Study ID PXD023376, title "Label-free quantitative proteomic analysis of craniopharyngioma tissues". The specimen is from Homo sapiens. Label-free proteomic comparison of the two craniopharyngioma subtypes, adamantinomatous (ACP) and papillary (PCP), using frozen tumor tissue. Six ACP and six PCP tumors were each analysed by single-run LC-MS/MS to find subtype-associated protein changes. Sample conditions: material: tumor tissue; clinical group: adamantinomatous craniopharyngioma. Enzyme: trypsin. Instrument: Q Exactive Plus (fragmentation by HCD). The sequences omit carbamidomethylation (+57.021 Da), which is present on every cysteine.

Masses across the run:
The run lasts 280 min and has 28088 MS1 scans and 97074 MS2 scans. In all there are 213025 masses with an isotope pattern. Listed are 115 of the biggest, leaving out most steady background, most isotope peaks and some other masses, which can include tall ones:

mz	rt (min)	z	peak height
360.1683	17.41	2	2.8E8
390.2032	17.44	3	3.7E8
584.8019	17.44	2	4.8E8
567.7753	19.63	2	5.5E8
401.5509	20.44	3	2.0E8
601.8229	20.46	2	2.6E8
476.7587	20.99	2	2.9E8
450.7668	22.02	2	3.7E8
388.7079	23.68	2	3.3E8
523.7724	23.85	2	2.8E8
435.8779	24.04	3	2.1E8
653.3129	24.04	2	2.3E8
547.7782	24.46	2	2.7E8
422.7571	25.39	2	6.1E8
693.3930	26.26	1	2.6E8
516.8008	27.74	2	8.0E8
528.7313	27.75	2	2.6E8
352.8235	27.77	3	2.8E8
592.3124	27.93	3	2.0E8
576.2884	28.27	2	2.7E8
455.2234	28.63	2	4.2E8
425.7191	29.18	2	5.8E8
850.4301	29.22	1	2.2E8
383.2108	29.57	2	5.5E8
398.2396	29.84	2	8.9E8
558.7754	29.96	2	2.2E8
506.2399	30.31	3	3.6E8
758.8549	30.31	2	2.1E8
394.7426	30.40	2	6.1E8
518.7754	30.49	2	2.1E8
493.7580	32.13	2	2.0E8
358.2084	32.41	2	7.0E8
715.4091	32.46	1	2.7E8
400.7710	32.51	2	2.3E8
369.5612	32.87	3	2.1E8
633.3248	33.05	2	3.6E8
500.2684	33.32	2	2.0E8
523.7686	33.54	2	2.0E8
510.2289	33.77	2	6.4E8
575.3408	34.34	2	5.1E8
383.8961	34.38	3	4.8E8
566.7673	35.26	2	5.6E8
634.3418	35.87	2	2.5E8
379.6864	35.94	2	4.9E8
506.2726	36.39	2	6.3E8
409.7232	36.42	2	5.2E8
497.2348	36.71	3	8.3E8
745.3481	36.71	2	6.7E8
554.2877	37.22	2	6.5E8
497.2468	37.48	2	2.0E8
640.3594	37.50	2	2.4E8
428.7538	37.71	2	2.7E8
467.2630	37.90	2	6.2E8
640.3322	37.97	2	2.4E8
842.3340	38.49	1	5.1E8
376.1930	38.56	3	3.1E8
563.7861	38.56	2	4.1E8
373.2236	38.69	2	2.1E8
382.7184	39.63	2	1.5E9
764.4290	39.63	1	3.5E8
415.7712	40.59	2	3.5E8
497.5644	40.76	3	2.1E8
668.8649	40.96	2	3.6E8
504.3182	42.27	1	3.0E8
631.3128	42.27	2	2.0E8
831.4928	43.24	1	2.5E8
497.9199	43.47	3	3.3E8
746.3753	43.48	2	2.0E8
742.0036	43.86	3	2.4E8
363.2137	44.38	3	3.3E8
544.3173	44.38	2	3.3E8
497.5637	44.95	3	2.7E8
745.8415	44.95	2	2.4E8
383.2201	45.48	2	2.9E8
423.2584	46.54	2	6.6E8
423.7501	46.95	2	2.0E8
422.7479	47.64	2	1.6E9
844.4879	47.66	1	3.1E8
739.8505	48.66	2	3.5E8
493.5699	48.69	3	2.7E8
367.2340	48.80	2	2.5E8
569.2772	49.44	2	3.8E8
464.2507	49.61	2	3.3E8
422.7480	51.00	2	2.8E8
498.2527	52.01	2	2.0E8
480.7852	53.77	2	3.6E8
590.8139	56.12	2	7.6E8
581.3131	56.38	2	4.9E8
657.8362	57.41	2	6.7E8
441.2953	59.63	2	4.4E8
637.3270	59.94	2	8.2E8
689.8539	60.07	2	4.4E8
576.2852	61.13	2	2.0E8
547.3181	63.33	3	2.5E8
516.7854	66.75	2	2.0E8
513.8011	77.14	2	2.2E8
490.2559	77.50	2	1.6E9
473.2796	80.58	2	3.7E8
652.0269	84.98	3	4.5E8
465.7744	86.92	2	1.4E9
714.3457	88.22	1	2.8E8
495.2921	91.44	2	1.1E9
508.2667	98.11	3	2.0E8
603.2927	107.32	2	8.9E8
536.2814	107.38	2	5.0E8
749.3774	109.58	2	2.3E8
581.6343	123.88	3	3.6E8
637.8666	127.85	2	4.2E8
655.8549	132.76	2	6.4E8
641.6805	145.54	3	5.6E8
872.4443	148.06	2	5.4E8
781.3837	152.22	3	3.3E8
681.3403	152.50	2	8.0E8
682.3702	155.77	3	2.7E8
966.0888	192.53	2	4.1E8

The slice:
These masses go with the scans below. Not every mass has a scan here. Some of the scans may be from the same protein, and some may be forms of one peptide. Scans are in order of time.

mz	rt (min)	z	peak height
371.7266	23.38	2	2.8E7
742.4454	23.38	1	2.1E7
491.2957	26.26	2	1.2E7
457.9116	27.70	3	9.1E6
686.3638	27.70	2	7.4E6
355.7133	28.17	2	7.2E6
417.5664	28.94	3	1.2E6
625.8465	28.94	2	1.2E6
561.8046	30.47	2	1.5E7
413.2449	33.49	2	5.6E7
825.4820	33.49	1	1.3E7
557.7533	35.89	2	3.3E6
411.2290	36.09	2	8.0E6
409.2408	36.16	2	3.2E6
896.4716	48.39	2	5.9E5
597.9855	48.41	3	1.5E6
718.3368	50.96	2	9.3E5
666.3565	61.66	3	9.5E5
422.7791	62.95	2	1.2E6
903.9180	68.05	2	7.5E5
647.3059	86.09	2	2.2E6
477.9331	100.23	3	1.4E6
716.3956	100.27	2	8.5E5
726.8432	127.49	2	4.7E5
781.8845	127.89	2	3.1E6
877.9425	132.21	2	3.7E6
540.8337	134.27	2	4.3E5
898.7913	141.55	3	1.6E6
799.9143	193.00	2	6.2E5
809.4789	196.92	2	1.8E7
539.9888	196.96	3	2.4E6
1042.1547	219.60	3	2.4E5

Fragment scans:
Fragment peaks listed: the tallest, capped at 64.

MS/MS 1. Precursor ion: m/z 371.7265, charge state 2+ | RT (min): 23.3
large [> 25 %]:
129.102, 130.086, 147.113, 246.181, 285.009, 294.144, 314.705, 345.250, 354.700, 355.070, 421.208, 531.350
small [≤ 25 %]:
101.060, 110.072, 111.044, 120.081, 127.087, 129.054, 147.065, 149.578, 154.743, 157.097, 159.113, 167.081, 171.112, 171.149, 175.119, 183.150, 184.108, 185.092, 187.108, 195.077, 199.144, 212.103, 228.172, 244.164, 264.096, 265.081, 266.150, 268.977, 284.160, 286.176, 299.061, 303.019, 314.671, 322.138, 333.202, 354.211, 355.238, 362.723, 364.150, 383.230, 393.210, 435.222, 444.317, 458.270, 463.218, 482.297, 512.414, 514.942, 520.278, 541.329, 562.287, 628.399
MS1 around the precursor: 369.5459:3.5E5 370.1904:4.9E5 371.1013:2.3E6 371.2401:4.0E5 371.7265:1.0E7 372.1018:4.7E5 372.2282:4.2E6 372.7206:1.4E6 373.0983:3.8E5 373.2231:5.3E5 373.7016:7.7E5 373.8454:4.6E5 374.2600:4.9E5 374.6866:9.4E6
Call: NPSVVVK
Estimated probability: 0.99
From: Collagen alpha-3(VI) chain (COL6A3, P12111)
Assignments: y1+ 147.11; y2+ 246.18; y3+ 345.25; y4+ 444.32; y5+ 531.35; y6+ 628.40; y6++ 314.71; b2+ 212.10; y1-H2O+ 129.10; y1-NH3+ 130.09; y2-H2O+ 228.17; b2-NH3+ 195.08; a2+ 184.11; precursor-H2O++ 362.72; internal-PSV-H2O 266.15; internal-PSV 284.16; internal-SVV 286.18; internal-PSVV 383.23; internal-PSVVV 482.30

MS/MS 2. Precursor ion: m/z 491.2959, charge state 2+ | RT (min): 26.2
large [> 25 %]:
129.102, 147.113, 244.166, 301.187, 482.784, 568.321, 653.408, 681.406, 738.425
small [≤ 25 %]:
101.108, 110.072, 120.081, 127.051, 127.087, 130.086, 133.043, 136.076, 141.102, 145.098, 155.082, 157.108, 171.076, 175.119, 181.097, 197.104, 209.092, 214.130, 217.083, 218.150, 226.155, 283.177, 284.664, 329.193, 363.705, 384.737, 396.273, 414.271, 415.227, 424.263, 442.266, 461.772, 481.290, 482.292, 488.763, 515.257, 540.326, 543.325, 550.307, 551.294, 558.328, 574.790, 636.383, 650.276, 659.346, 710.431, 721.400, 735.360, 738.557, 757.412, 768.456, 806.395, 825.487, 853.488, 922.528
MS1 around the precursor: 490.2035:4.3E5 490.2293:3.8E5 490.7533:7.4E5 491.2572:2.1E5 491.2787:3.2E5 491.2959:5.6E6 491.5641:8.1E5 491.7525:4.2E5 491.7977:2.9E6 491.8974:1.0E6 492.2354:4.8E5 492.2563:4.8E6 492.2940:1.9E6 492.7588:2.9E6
Call: RGPIGSIGPK
Estimated probability: 0.99
From: Collagen alpha-3(VI) chain (COL6A3, P12111)
Assignments: y1+ 147.11; y2+ 244.17; y3+ 301.19; y4+ 414.27; y6+ 558.33; y8+ 768.46; y8++ 384.74; y9+ 825.49; b2+ 214.13; b4+ 424.26; b5+ 481.29; b6+ 568.32; b6++ 284.66; b7+ 681.41; b8+ 738.43; y1-H2O+ 129.10; y1-NH3+ 130.09; y2-H2O+ 226.16; y3-H2O+ 283.18; b2-NH3+ 197.10; b6-H2O+ 550.31; b6-NH3+ 551.29; b8-NH3+ 721.40; a4+ 396.27; a6+ 540.33; a7+ 653.41; a8+ 710.43; precursor-H2O++ 482.29; precursor-NH3++ 482.78; internal-GP-CO 127.09; internal-GP 155.08; imm(K) 101.11

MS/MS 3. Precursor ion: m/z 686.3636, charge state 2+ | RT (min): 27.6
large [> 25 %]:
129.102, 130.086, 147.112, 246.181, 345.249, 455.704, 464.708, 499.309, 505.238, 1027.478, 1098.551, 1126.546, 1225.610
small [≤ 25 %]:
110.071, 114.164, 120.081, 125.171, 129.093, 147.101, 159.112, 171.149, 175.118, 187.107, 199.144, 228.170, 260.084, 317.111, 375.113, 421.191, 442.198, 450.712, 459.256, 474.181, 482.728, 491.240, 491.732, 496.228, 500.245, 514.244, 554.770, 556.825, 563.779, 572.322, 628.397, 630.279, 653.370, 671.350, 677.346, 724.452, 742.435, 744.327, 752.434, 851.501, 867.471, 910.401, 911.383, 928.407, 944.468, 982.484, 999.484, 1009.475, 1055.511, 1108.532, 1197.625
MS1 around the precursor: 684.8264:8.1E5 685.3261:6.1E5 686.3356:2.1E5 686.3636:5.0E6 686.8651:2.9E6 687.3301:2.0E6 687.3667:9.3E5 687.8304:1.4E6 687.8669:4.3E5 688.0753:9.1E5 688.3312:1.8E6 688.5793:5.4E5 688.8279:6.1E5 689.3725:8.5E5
Relative to scan 1, the neutral mass is about 629.27 Da heavier. The peaks in common include that scan's y1+, y2+, y3+ and y6+.
Call: SGDDVRNPSVVVK
Estimated probability: 0.99
From: Collagen alpha-3(VI) chain (COL6A3, P12111)
Assignments: y1+ 147.11; y2+ 246.18; y3+ 345.25; y6+ 628.40; y7+ 742.44; y9++ 499.31; y10++ 556.83; b3+ 260.08; b4+ 375.11; b5+ 474.18; b6+ 630.28; b7+ 744.33; b8++ 421.19; b9+ 928.41; b9++ 464.71; b10+ 1027.48; b10++ 514.24; b11+ 1126.55; b11++ 563.78; b12+ 1225.61; y1-H2O+ 129.10; y1-NH3+ 130.09; y2-H2O+ 228.17; b9-H2O+ 910.40; b9-NH3+ 911.38; b9-H2O++ 455.70; b10-H2O+ 1009.48; b10-H2O++ 505.24; b11-H2O+ 1108.53; b11-H2O++ 554.77; a10+ 999.48; a11+ 1098.55; a12+ 1197.63; internal-SV-CO 159.11; internal-VV-CO 171.15; internal-SV 187.11; internal-VV 199.14

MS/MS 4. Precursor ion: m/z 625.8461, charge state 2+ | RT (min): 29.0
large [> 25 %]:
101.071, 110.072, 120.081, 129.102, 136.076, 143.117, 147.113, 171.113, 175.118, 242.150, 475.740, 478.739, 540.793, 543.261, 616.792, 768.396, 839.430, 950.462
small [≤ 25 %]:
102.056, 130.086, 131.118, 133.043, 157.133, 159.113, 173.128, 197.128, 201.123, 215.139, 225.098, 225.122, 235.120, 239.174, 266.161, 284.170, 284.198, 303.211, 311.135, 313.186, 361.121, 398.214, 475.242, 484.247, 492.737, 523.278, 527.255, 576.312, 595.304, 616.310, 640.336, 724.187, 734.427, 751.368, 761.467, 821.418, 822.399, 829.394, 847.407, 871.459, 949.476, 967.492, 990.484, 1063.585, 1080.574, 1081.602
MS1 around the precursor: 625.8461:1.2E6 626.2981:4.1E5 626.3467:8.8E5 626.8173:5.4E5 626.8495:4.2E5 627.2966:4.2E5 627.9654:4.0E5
Call: VALQAQIENHK
Estimated probability: 0.99
From: Nesprin-2 (SYNE2, Q8WXH0)
Assignments: y1+ 147.11; y2+ 284.17; y3+ 398.21; y4+ 527.26; y5+ 640.34; y6+ 768.40; y7+ 839.43; y8+ 967.49; y8++ 484.25; y9+ 1080.57; y9++ 540.79; y10++ 576.31; b2+ 171.11; b3+ 284.20; y1-H2O+ 129.10; y1-NH3+ 130.09; y2-H2O+ 266.16; y6-NH3+ 751.37; y7-H2O+ 821.42; y7-NH3+ 822.40; y8-H2O+ 949.48; y8-NH3+ 950.46; y8-H2O++ 475.24; y8-NH3++ 475.74; a2+ 143.12; internal-LQ 242.15; internal-ALQ 313.19; imm(Q) 101.07; imm(E) 102.06; imm(H) 110.07

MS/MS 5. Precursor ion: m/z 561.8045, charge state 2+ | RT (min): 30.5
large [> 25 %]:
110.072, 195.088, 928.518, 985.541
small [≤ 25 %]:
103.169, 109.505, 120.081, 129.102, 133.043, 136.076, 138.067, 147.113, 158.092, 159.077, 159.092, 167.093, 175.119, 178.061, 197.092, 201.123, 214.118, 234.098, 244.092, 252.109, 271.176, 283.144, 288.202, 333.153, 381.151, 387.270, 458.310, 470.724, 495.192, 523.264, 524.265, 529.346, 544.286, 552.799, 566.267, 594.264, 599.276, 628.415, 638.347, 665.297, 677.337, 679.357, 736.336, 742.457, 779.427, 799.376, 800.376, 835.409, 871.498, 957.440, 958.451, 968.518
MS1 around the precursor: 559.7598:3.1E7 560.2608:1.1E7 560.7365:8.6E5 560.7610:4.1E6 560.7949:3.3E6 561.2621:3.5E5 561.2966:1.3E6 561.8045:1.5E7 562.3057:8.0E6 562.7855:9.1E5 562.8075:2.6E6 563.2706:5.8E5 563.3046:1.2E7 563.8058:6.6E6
Call: HGGENVAAVLR
Estimated probability: 0.99
From: 2-hydroxyacyl-CoA lyase 2 (ILVBL, A1L0T0)
Assignments: y1+ 175.12; y2+ 288.20; y3+ 387.27; y4+ 458.31; y5+ 529.35; y6+ 628.42; y7+ 742.46; y8+ 871.50; y9+ 928.52; y10+ 985.54; b2+ 195.09; b3+ 252.11; b4+ 381.15; b5+ 495.19; b6+ 594.26; b7+ 665.30; b7++ 333.15; b8+ 736.34; b9+ 835.41; y1-NH3+ 158.09; y2-NH3+ 271.18; y10-NH3+ 968.52; b3-H2O+ 234.10; a2+ 167.09; a6+ 566.27; precursor-H2O++ 552.80; internal-NV 214.12; internal-EN 244.09; imm(H) 110.07

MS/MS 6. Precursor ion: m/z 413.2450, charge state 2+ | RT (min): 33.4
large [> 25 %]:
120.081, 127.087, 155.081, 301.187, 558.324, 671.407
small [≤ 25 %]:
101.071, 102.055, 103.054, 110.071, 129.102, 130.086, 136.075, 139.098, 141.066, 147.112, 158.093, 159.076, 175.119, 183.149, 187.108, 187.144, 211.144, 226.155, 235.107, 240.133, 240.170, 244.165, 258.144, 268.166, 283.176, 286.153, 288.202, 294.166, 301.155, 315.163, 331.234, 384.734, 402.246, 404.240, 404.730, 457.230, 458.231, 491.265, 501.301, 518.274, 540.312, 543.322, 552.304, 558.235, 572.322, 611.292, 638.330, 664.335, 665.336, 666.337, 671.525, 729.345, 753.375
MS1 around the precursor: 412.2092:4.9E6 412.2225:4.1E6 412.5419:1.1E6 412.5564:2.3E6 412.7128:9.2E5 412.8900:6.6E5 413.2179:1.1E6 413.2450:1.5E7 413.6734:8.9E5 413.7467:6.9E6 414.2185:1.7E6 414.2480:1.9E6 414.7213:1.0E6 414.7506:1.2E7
Against scan 2, the neutral mass is about 156.10 Da lighter. The peaks in common include that scan's y1+, y2+, y3+, y6+ and y8++. Moved by the same mass: that scan's b4+ to 268.17 (b3+ here).
Call: GPIGSIGPK
Estimated probability: 0.99
From: Collagen alpha-3(VI) chain (COL6A3, P12111)
Assignments: y1+ 147.11; y2+ 244.17; y3+ 301.19; y5+ 501.30; y6+ 558.32; y7+ 671.41; y8++ 384.73; b2+ 155.08; b3+ 268.17; y1-H2O+ 129.10; y1-NH3+ 130.09; y2-H2O+ 226.16; y3-H2O+ 283.18; y6-H2O+ 540.31; a2+ 127.09; a3+ 240.17; precursor-H2O++ 404.24; precursor-NH3++ 404.73; internal-PI-CO 183.15; internal-PI 211.14; internal-IGS-H2O 240.13; internal-IGS 258.14; internal-GSIG 315.16

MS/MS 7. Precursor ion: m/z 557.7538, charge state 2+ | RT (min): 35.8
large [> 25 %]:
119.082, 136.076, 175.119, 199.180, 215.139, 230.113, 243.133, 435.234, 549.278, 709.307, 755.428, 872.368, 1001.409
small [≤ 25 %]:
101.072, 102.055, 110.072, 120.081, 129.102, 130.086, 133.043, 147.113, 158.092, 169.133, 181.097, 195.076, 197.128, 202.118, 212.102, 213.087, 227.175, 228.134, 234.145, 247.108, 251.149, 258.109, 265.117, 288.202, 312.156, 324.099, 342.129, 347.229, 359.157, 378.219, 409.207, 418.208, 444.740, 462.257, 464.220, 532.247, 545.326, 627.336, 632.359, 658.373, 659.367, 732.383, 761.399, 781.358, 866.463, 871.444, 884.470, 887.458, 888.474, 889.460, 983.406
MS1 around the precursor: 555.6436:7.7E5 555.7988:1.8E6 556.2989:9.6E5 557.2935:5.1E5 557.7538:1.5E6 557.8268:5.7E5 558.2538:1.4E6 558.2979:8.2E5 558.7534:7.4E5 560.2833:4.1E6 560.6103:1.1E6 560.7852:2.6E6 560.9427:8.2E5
Call: LEYCNPYR
Estimated probability: 0.99
From: Ferrochelatase, mitochondrial (FECH, P22830)
Assignments: y1+ 175.12; y3+ 435.23; y4+ 549.28; y5+ 709.31; y6+ 872.37; y7+ 1001.41; b2+ 243.13; y1-NH3+ 158.09; y3-NH3+ 418.21; y4-NH3+ 532.25; y7-H2O+ 983.41; a2+ 215.14; internal-NP 212.10; internal-YC 324.10; imm(E) 102.06; imm(C(cam)) 133.04; imm(Y) 136.08

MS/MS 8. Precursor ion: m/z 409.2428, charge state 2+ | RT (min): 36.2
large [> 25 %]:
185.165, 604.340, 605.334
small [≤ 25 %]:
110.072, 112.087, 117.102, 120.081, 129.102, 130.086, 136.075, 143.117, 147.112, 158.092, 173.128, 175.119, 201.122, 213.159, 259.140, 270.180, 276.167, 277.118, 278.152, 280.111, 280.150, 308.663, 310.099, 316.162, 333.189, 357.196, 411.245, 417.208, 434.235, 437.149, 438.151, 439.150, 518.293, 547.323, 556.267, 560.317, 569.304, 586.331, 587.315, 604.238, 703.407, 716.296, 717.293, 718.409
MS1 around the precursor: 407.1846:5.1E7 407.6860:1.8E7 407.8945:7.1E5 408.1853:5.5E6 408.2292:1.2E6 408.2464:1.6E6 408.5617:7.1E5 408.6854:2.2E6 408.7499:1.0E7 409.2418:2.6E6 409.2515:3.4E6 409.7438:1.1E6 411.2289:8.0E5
Call: VLSLETR
Estimated probability: 0.98
From: Noelin-3 (OLFM3, Q96PB7)
Assignments: y1+ 175.12; y2+ 276.17; y4+ 518.29; y6+ 718.41; b2+ 213.16; y1-NH3+ 158.09; y2-NH3+ 259.14; y5-H2O+ 587.32; a2+ 185.17; imm(R-NH3) 112.09
Apparently also in the isolation window: LVGLTGTR, 2+, precursor 408.75. Ions: b3+ 270.18; y3+ 333.19; y4+ 434.24; y5+ 547.32; y6+ 604.34; y7+ 703.41

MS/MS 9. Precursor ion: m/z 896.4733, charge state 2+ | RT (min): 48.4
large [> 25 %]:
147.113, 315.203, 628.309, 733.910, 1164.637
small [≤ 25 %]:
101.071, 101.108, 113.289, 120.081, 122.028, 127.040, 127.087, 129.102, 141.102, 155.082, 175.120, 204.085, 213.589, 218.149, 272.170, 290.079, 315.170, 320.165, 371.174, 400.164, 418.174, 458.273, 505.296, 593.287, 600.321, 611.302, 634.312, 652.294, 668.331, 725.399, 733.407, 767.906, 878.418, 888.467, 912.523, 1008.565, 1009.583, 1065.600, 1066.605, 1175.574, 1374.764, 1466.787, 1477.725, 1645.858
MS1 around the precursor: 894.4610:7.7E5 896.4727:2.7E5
Call: KECPIPNVQNSPIPAK
Estimated probability: 0.90
From: AP2-associated protein kinase 1 (AAK1, Q2M2I8)
Assignments: y1+ 147.11; y2+ 218.15; y3+ 315.20; y11+ 1164.64; y13+ 1374.76; y14++ 767.91; b3+ 418.17; b5+ 628.31; b11++ 634.31; b13+ 1477.73; b15+ 1645.86; y1-H2O+ 129.10; b3-H2O+ 400.16; a1+ 101.11; a5+ 600.32; internal-EC 290.08; internal-CPI 371.17; imm(Q) 101.07

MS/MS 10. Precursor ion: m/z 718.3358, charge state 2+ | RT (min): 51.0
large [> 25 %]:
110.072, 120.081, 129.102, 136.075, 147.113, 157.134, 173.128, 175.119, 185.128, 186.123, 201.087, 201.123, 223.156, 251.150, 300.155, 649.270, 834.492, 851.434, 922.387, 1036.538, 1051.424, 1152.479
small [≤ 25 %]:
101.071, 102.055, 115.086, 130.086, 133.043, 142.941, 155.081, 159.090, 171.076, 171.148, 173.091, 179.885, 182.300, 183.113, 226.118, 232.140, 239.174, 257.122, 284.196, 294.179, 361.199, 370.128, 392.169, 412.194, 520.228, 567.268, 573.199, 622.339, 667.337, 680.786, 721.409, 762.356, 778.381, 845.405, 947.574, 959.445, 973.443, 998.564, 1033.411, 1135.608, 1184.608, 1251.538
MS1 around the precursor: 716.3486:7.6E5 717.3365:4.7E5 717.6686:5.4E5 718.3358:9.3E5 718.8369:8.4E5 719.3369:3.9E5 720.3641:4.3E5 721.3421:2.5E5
Call: ALVTECLEQCGR
Estimated probability: 0.99
From: Nesprin-2 (SYNE2, Q8WXH0)
Assignments: y1+ 175.12; y2+ 232.14; y3+ 392.17; y4+ 520.23; y5+ 649.27; y6+ 762.36; y7+ 922.39; y8+ 1051.42; y9+ 1152.48; y10+ 1251.54; b2+ 185.13; b3+ 284.20; y8-H2O+ 1033.41; a2+ 157.13; imm(Q) 101.07; imm(E) 102.06; imm(C(cam)) 133.04
Apparently also in the isolation window: AGNNMLLVGVHGPR, 2+, precursor 717.88. Ions: y6+ 622.34; y7+ 721.41; y8+ 834.49; y9+ 947.57

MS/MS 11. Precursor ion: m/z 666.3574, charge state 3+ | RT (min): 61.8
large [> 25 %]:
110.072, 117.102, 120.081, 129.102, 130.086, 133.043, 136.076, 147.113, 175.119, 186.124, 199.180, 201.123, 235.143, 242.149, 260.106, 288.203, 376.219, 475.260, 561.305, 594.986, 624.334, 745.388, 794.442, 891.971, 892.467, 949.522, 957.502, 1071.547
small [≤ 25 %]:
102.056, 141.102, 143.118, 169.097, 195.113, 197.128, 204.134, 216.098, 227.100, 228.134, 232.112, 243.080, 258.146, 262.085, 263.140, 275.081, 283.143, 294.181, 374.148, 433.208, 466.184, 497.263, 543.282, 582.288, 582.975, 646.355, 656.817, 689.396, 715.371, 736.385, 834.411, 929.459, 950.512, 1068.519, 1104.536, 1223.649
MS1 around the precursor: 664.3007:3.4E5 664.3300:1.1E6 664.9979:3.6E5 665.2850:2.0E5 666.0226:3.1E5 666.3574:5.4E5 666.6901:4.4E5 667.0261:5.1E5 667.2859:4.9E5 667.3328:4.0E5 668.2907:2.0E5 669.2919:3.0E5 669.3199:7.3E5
Call: NVPPVPPASSTPYKPPYGK as its M+1 isotope
Estimated probability: 0.90
From: Nesprin-2 (SYNE2, Q8WXH0)
Assignments: y1+ 147.11; y2+ 204.13; y5+ 561.31; y6+ 689.40; y8+ 949.52; y8++ 475.26; y14++ 745.39; y17++ 891.97; y17+++ 594.99; y1-H2O+ 129.10; y1-NH3+ 130.09; y14-H2O++ 736.39; a2+ 186.12; internal-VPP 294.18; imm(Y) 136.08; y17++ 13C 892.47

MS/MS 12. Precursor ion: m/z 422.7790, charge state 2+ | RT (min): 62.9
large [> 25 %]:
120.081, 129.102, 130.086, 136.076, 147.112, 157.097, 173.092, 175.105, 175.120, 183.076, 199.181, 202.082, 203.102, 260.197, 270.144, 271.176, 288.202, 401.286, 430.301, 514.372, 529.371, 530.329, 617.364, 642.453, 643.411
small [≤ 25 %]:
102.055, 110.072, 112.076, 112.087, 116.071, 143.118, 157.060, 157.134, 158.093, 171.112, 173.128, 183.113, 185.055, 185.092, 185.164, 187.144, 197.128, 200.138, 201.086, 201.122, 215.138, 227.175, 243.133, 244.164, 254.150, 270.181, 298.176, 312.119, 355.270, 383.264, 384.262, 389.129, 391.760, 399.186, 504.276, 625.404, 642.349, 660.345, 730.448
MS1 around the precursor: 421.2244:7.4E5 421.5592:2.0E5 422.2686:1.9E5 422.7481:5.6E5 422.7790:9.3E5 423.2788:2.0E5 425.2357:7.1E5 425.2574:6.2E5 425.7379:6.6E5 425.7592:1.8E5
Call: TTLVGIIK
Estimated probability: 0.99
From: WASH complex subunit 5 (WASHC5, Q12768)
Assignments: y1+ 147.11; y2+ 260.20; y4+ 430.30; y5+ 529.37; y6+ 642.45; b2+ 203.10; y1-H2O+ 129.10; y1-NH3+ 130.09; y3-H2O+ 355.27; b2-H2O+ 185.09; b3-H2O+ 298.18; a2+ 175.11; internal-LVG 270.18; internal-LVGI 383.26

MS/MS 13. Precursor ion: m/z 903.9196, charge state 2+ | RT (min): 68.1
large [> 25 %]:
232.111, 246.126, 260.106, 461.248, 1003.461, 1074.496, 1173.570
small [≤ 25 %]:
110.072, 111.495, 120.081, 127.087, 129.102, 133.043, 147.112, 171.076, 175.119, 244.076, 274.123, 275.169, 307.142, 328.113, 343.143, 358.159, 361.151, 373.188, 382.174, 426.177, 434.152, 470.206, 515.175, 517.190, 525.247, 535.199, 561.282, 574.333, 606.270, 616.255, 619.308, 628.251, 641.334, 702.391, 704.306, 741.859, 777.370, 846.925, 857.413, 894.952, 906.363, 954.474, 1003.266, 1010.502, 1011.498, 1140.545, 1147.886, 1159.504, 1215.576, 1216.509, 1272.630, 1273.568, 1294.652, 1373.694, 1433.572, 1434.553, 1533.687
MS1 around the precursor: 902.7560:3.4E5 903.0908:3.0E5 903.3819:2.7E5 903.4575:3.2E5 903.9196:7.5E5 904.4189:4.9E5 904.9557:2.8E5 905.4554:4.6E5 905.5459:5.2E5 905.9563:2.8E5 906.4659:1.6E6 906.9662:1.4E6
Call: CICTVVAPEQNLCSR
Estimated probability: 0.99
From: Noelin-3 (OLFM3, Q96PB7)
Assignments: y1+ 175.12; y6+ 777.37; y8+ 1003.46; y9+ 1074.50; y10+ 1173.57; y11+ 1272.63; y12+ 1373.69; y13+ 1533.69; b2+ 274.12; b3+ 434.15; b4+ 535.20; b4-H2O+ 517.19; b5-H2O+ 616.26; a1+ 133.04; a2+ 246.13; internal-CTV-H2O 343.14; internal-CTV 361.15

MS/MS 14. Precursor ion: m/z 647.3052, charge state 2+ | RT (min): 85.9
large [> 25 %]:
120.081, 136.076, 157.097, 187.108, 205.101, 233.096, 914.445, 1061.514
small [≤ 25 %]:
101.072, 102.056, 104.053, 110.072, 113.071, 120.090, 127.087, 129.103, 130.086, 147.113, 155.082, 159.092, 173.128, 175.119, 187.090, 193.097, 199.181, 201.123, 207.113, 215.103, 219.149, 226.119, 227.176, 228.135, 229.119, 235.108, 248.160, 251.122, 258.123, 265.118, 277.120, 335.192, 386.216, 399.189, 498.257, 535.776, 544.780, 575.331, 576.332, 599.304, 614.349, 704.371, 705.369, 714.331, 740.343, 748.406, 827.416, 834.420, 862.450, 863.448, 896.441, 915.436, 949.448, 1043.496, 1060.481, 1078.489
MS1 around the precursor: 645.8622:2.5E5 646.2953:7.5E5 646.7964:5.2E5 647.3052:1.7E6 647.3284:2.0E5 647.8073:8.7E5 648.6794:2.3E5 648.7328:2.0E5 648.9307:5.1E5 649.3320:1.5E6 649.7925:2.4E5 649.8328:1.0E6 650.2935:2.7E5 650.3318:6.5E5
Call: TMFSLDTYSTK
Estimated probability: 0.99
From: Collagen alpha-3(VI) chain (COL6A3, P12111)
Assignments: y1+ 147.11; y2+ 248.16; y3+ 335.19; y4+ 498.26; y5+ 599.30; y6+ 714.33; y7+ 827.42; y8+ 914.45; y9+ 1061.51; b2+ 233.10; y1-H2O+ 129.10; y1-NH3+ 130.09; y8-H2O+ 896.44; y9-H2O+ 1043.50; a2+ 205.10; internal-SL-CO 173.13; internal-SL 201.12; internal-FS-CO 207.11; internal-LD 229.12; internal-FS 235.11; internal-TY 265.12; imm(M) 104.05; imm(F) 120.08; imm(Y) 136.08

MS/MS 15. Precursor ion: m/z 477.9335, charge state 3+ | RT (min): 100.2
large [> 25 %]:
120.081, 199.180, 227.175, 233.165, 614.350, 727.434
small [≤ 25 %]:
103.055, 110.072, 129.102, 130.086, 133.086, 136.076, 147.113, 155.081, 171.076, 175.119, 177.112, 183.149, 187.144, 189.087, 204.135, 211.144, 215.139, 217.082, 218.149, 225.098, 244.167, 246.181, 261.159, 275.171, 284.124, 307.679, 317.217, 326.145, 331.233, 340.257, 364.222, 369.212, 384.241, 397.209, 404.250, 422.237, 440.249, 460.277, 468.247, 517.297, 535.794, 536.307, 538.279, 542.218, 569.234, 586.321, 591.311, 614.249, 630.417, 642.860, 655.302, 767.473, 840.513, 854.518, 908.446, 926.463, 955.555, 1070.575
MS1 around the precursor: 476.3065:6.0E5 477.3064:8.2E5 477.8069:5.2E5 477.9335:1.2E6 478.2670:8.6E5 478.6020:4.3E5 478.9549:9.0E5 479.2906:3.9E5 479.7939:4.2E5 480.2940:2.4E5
Call: FLTDTSHLLSAVK
Estimated probability: 0.99
From: Nesprin-2 (SYNE2, Q8WXH0)
Assignments: y1+ 147.11; y2+ 246.18; y3+ 317.22; y4+ 404.25; y6+ 630.42; y7+ 767.47; y7++ 384.24; y9+ 955.56; y10+ 1070.58; y10++ 535.79; y11++ 586.32; y12++ 642.86; b2+ 261.16; y1-H2O+ 129.10; y1-NH3+ 130.09; a2+ 233.17; internal-TSH 326.15; imm(H) 110.07; imm(F) 120.08

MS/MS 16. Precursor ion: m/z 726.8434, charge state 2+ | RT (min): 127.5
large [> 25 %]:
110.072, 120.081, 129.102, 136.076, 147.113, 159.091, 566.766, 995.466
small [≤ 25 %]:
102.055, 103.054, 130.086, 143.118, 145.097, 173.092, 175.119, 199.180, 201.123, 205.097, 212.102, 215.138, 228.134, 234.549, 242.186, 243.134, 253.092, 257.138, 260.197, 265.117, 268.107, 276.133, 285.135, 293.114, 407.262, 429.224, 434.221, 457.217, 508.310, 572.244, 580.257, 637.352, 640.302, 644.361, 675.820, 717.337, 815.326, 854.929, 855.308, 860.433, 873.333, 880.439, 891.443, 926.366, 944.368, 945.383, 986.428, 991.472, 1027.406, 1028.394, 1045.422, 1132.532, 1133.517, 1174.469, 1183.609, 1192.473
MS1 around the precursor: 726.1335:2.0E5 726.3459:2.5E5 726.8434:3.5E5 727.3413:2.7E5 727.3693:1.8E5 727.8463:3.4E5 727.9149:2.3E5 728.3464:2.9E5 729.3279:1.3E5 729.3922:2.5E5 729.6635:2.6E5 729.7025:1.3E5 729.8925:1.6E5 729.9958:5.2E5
Call: FGAWMTDPLASEK
Estimated probability: 0.99
From: Noelin-3 (OLFM3, Q96PB7)
Assignments: y1+ 147.11; y4+ 434.22; y6+ 644.36; y8+ 860.43; y9+ 991.47; b2+ 205.10; b3+ 276.13; y1-H2O+ 129.10; y1-NH3+ 130.09; imm(E) 102.06; imm(F) 120.08; imm(W) 159.09

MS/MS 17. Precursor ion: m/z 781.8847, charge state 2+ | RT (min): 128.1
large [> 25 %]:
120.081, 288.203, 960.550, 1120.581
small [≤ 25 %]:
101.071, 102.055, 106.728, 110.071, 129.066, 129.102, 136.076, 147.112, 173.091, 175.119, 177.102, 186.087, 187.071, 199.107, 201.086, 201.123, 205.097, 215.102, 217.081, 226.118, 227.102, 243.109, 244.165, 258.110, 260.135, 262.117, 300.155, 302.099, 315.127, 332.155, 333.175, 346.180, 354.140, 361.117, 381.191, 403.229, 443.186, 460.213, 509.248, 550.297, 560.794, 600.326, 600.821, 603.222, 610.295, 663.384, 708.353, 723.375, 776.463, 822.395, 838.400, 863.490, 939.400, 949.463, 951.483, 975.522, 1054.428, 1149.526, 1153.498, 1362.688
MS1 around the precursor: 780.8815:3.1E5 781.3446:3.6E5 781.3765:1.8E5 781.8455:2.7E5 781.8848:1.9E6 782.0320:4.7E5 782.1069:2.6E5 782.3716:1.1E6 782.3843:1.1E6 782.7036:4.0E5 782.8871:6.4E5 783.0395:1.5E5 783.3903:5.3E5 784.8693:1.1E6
Call: AEGGQCPSLLFDLR
Estimated probability: 0.99
From: Integrin alpha-IIb (ITGA2B, P08514)
Assignments: y1+ 175.12; y2+ 288.20; y3+ 403.23; y4+ 550.30; y5+ 663.38; y6+ 776.46; y7+ 863.49; y8+ 960.55; y9+ 1120.58; y9++ 560.79; y12+ 1362.69; b2+ 201.09; b3+ 258.11; b4+ 315.13; b5+ 443.19; b6+ 603.22; a2+ 173.09; internal-GQ 186.09; internal-EG 187.07; internal-SL 201.12; internal-GGQ 243.11; imm(Q) 101.07; imm(E) 102.06; imm(F) 120.08

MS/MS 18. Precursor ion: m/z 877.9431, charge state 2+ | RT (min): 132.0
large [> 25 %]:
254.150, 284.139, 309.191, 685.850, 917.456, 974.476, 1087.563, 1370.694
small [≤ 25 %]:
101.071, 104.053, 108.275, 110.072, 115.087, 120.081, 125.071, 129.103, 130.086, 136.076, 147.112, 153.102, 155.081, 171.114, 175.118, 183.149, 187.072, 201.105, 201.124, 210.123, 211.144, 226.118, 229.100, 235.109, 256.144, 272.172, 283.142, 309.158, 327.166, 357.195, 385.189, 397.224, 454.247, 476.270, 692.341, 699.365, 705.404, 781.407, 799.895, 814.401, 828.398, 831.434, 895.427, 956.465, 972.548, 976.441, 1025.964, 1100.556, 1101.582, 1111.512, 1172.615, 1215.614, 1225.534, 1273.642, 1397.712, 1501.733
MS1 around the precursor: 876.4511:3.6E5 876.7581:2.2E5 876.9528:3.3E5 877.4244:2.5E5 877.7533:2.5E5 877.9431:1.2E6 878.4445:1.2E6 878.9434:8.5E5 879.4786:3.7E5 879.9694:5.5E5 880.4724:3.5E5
Call: VGPMPWLGPQTDESIK
Estimated probability: 0.99
From: Ferrochelatase, mitochondrial (FECH, P22830)
Assignments: y1+ 147.11; y4+ 476.27; y6+ 692.34; y8+ 917.46; y9+ 974.48; y10+ 1087.56; y11+ 1273.64; y12+ 1370.69; y12++ 685.85; y13+ 1501.73; y14++ 799.90; b3+ 254.15; b4+ 385.19; b7+ 781.41; y1-NH3+ 130.09; y9-H2O+ 956.47; a2+ 129.10; a4+ 357.20; internal-GP 155.08; internal-LG 171.11; internal-PM-CO 201.11; internal-SI 201.12; internal-PQ 226.12; internal-PM 229.10; internal-PW-CO 256.14; internal-PW 284.14; internal-PQT-H2O 309.16; internal-PQT 327.17; internal-PWL 397.22; internal-PWLG 454.25; imm(Q) 101.07; imm(M) 104.05

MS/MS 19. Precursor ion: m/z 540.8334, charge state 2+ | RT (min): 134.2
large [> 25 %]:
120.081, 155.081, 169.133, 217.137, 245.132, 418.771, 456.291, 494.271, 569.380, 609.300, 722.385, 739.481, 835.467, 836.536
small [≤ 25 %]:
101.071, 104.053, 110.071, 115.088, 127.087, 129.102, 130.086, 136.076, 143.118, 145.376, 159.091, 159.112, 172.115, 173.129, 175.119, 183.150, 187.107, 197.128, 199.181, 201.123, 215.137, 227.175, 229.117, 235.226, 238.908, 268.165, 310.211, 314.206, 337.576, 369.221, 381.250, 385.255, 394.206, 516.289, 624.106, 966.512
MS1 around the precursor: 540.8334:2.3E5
Call: MLPGLLAPLR
Estimated probability: 0.99
From: Collagen alpha-3(VI) chain (COL6A3, P12111)
Assignments: y1+ 175.12; y3+ 385.26; y4+ 456.29; y5+ 569.38; y7+ 739.48; y8+ 836.54; y8++ 418.77; b2+ 245.13; a2+ 217.14; internal-PG-CO 127.09; internal-PG 155.08; internal-LL-CO 199.18; internal-LL 227.18; internal-LPG 268.17; internal-LPGL 381.25; imm(M) 104.05

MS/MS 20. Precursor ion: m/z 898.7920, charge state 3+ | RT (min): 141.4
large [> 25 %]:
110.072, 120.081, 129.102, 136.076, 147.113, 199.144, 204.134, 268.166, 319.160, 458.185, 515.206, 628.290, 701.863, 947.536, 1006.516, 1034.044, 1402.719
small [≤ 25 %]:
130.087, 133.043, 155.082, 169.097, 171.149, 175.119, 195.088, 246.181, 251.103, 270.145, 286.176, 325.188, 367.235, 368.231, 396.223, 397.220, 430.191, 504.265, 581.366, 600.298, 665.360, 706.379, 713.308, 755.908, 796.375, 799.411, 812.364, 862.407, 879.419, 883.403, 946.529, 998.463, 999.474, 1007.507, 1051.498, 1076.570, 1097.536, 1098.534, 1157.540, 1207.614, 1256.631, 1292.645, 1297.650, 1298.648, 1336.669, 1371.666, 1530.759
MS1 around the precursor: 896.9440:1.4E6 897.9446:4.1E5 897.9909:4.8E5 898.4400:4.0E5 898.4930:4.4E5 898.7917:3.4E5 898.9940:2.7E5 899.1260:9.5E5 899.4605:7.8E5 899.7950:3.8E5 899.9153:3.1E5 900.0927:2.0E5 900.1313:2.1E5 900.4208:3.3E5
Call: [Acetyl]-MFHGIPATPGIGAPGNKPELYEEVK
Estimated probability: 0.90
From: Vacuolar protein sorting-associated protein 28 homolog (VPS28, Q9UK41)
Assignments: y1+ 147.11; y2+ 246.18; y4+ 504.27; y8+ 1006.52; y12+ 1402.72; y12++ 701.86; y20++ 1034.04; b3+ 458.19; b4+ 515.21; b5+ 628.29; b7+ 796.38; b10+ 1051.50; b13+ 1292.65; y1-H2O+ 129.10; y1-NH3+ 130.09; b8-H2O+ 879.42; a3+ 430.19; a5+ 600.30; internal-PG 155.08; internal-PA 169.10; internal-HG 195.09; internal-GIP 268.17; internal-PAT 270.15; internal-PGIG 325.19; internal-PGIGA 396.22; internal-PGNK 397.22; imm(H) 110.07; imm(F) 120.08; imm(Y) 136.08

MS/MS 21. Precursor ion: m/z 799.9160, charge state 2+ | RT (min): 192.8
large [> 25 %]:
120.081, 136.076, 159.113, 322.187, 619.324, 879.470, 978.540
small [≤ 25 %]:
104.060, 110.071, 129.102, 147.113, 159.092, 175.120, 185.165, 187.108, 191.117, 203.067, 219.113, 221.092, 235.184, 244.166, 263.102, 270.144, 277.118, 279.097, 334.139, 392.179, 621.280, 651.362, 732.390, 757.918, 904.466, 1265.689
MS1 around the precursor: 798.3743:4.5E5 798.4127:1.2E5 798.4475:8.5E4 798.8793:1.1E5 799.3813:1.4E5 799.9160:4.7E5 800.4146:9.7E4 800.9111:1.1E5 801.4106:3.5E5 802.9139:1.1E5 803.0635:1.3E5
Call: AFDSSLVFIPAEFR
Estimated probability: 0.99
From: Collagen alpha-3(VI) chain (COL6A3, P12111)
Assignments: y1+ 175.12; y2+ 322.19; y5+ 619.32; y7+ 879.47; y8+ 978.54; y11+ 1265.69; b2+ 219.11; b3+ 334.14; b6+ 621.28; a2+ 191.12; internal-DS 203.07; internal-FD 263.10; internal-EF 277.12; imm(F) 120.08

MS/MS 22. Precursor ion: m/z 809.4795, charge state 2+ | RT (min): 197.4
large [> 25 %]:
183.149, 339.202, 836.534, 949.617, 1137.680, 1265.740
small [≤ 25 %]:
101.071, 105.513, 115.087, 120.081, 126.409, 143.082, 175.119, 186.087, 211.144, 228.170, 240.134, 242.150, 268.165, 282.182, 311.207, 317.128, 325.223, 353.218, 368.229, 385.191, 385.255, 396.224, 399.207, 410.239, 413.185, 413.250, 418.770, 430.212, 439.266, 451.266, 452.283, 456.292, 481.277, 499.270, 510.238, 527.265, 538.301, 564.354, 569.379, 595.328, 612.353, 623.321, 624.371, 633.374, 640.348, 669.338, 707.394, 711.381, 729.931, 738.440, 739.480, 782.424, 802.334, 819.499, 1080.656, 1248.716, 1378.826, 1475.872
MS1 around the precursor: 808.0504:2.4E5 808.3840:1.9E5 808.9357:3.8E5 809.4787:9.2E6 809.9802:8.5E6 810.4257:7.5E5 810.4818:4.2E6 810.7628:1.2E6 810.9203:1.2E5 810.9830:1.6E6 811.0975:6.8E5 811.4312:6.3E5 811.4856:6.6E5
Against scan 19, the neutral mass is about 537.29 Da heavier. Shared peaks include scan 19's y1+, y3+, y4+, y5+, y7+, y8+ and y8++. Moved by the same mass: scan 19's b2+ to 782.42 (b8+ here).
Call: AAPLQGMLPGLLAPLR
Estimated probability: 0.99
From: Collagen alpha-3(VI) chain (COL6A3, P12111)
Assignments: y1+ 175.12; y3+ 385.26; y4+ 456.29; y5+ 569.38; y7+ 739.48; y8+ 836.53; y8++ 418.77; y9+ 949.62; y10+ 1080.66; y11+ 1137.68; y12+ 1265.74; y12++ 633.37; y13+ 1378.83; y14+ 1475.87; y14++ 738.44; b2+ 143.08; b3+ 240.13; b4+ 353.22; b5+ 481.28; b6+ 538.30; b7+ 669.34; b8+ 782.42; y3-NH3+ 368.23; y4-NH3+ 439.27; y12-NH3+ 1248.72; y14-NH3++ 729.93; a2+ 115.09; a4+ 325.22; internal-PL-CO 183.15; internal-QG 186.09; internal-PL 211.14; internal-LQ 242.15; internal-LPG 268.17; internal-APL 282.18; internal-QGM 317.13; internal-PLQ 339.20; internal-PLQG 396.22; internal-GMLP 399.21; internal-APLQ 410.24; internal-LQGM 430.21; internal-PGLLA 452.28; internal-PLQGM 527.27; internal-PLQGML 640.35; imm(Q) 101.07

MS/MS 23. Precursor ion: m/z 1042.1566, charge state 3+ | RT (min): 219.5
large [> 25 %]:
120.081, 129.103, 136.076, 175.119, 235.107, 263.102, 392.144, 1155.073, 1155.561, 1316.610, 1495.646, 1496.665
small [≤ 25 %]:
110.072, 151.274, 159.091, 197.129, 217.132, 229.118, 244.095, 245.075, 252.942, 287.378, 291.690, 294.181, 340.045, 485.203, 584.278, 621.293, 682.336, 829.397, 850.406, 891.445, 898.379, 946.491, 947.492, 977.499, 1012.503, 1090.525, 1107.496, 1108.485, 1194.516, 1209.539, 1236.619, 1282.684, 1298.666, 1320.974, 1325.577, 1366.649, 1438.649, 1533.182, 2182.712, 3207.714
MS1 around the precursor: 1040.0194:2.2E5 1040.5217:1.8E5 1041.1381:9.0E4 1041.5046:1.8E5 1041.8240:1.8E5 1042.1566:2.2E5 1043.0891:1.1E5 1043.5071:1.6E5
Call: not identified

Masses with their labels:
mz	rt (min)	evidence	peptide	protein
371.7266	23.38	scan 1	NPSVVVK	COL6A3
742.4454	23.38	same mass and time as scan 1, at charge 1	NPSVVVK	COL6A3
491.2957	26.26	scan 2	RGPIGSIGPK	COL6A3
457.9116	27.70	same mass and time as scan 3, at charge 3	SGDDVRNPSVVVK	COL6A3
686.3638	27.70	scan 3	SGDDVRNPSVVVK	COL6A3
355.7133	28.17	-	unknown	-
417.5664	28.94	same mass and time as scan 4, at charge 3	VALQAQIENHK	SYNE2
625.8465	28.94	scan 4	VALQAQIENHK	SYNE2
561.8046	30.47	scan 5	HGGENVAAVLR	ILVBL
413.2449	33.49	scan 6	GPIGSIGPK	COL6A3
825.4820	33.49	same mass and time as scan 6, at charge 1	GPIGSIGPK	COL6A3
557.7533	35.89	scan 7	LEYCNPYR	FECH
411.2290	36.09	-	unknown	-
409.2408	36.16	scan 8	VLSLETR	OLFM3
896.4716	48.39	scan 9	KECPIPNVQNSPIPAK	AAK1
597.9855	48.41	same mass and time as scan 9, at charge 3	KECPIPNVQNSPIPAK	AAK1
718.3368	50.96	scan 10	ALVTECLEQCGR	SYNE2
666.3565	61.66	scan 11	NVPPVPPASSTPYKPPYGK as its M+1 isotope	SYNE2
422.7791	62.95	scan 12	TTLVGIIK	WASHC5
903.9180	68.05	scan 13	CICTVVAPEQNLCSR	OLFM3
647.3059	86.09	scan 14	TMFSLDTYSTK	COL6A3
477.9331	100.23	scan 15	FLTDTSHLLSAVK	SYNE2
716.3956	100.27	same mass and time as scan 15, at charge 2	FLTDTSHLLSAVK	SYNE2
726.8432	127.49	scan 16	FGAWMTDPLASEK	OLFM3
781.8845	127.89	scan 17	AEGGQCPSLLFDLR	ITGA2B
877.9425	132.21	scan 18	VGPMPWLGPQTDESIK	FECH
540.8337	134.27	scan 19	MLPGLLAPLR	COL6A3
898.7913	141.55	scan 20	[Acetyl]-MFHGIPATPGIGAPGNKPELYEEVK	VPS28
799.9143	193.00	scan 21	AFDSSLVFIPAEFR	COL6A3
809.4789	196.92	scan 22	AAPLQGMLPGLLAPLR	COL6A3
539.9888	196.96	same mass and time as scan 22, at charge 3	AAPLQGMLPGLLAPLR	COL6A3
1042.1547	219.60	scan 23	unknown	-

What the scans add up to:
- Scans 1, 2, 3, 6, 14, 19, 21 and 22: 8 peptides of Collagen alpha-3(VI) chain (COL6A3, P12111). These scans cover residues 292-302, 596-625, 1144-1156 and 2043-2052 of its 3177 residues.
- Scans 4, 10, 11 and 15: 4 peptides of Nesprin-2 (SYNE2, Q8WXH0). These scans cover residues 1521-1532, 4770-4780, 5715-5727 and 6475-6493 of its 6885 residues.
- Scans 7 and 18: 2 peptides of Ferrochelatase, mitochondrial (FECH, P22830). These scans cover residues 291-298 and 305-320 of its 423 residues.
- Scans 8, 13 and 16: 3 peptides of Noelin-3 (OLFM3, Q96PB7). These scans cover residues 65-79, 203-209 and 238-250 of its 478 residues.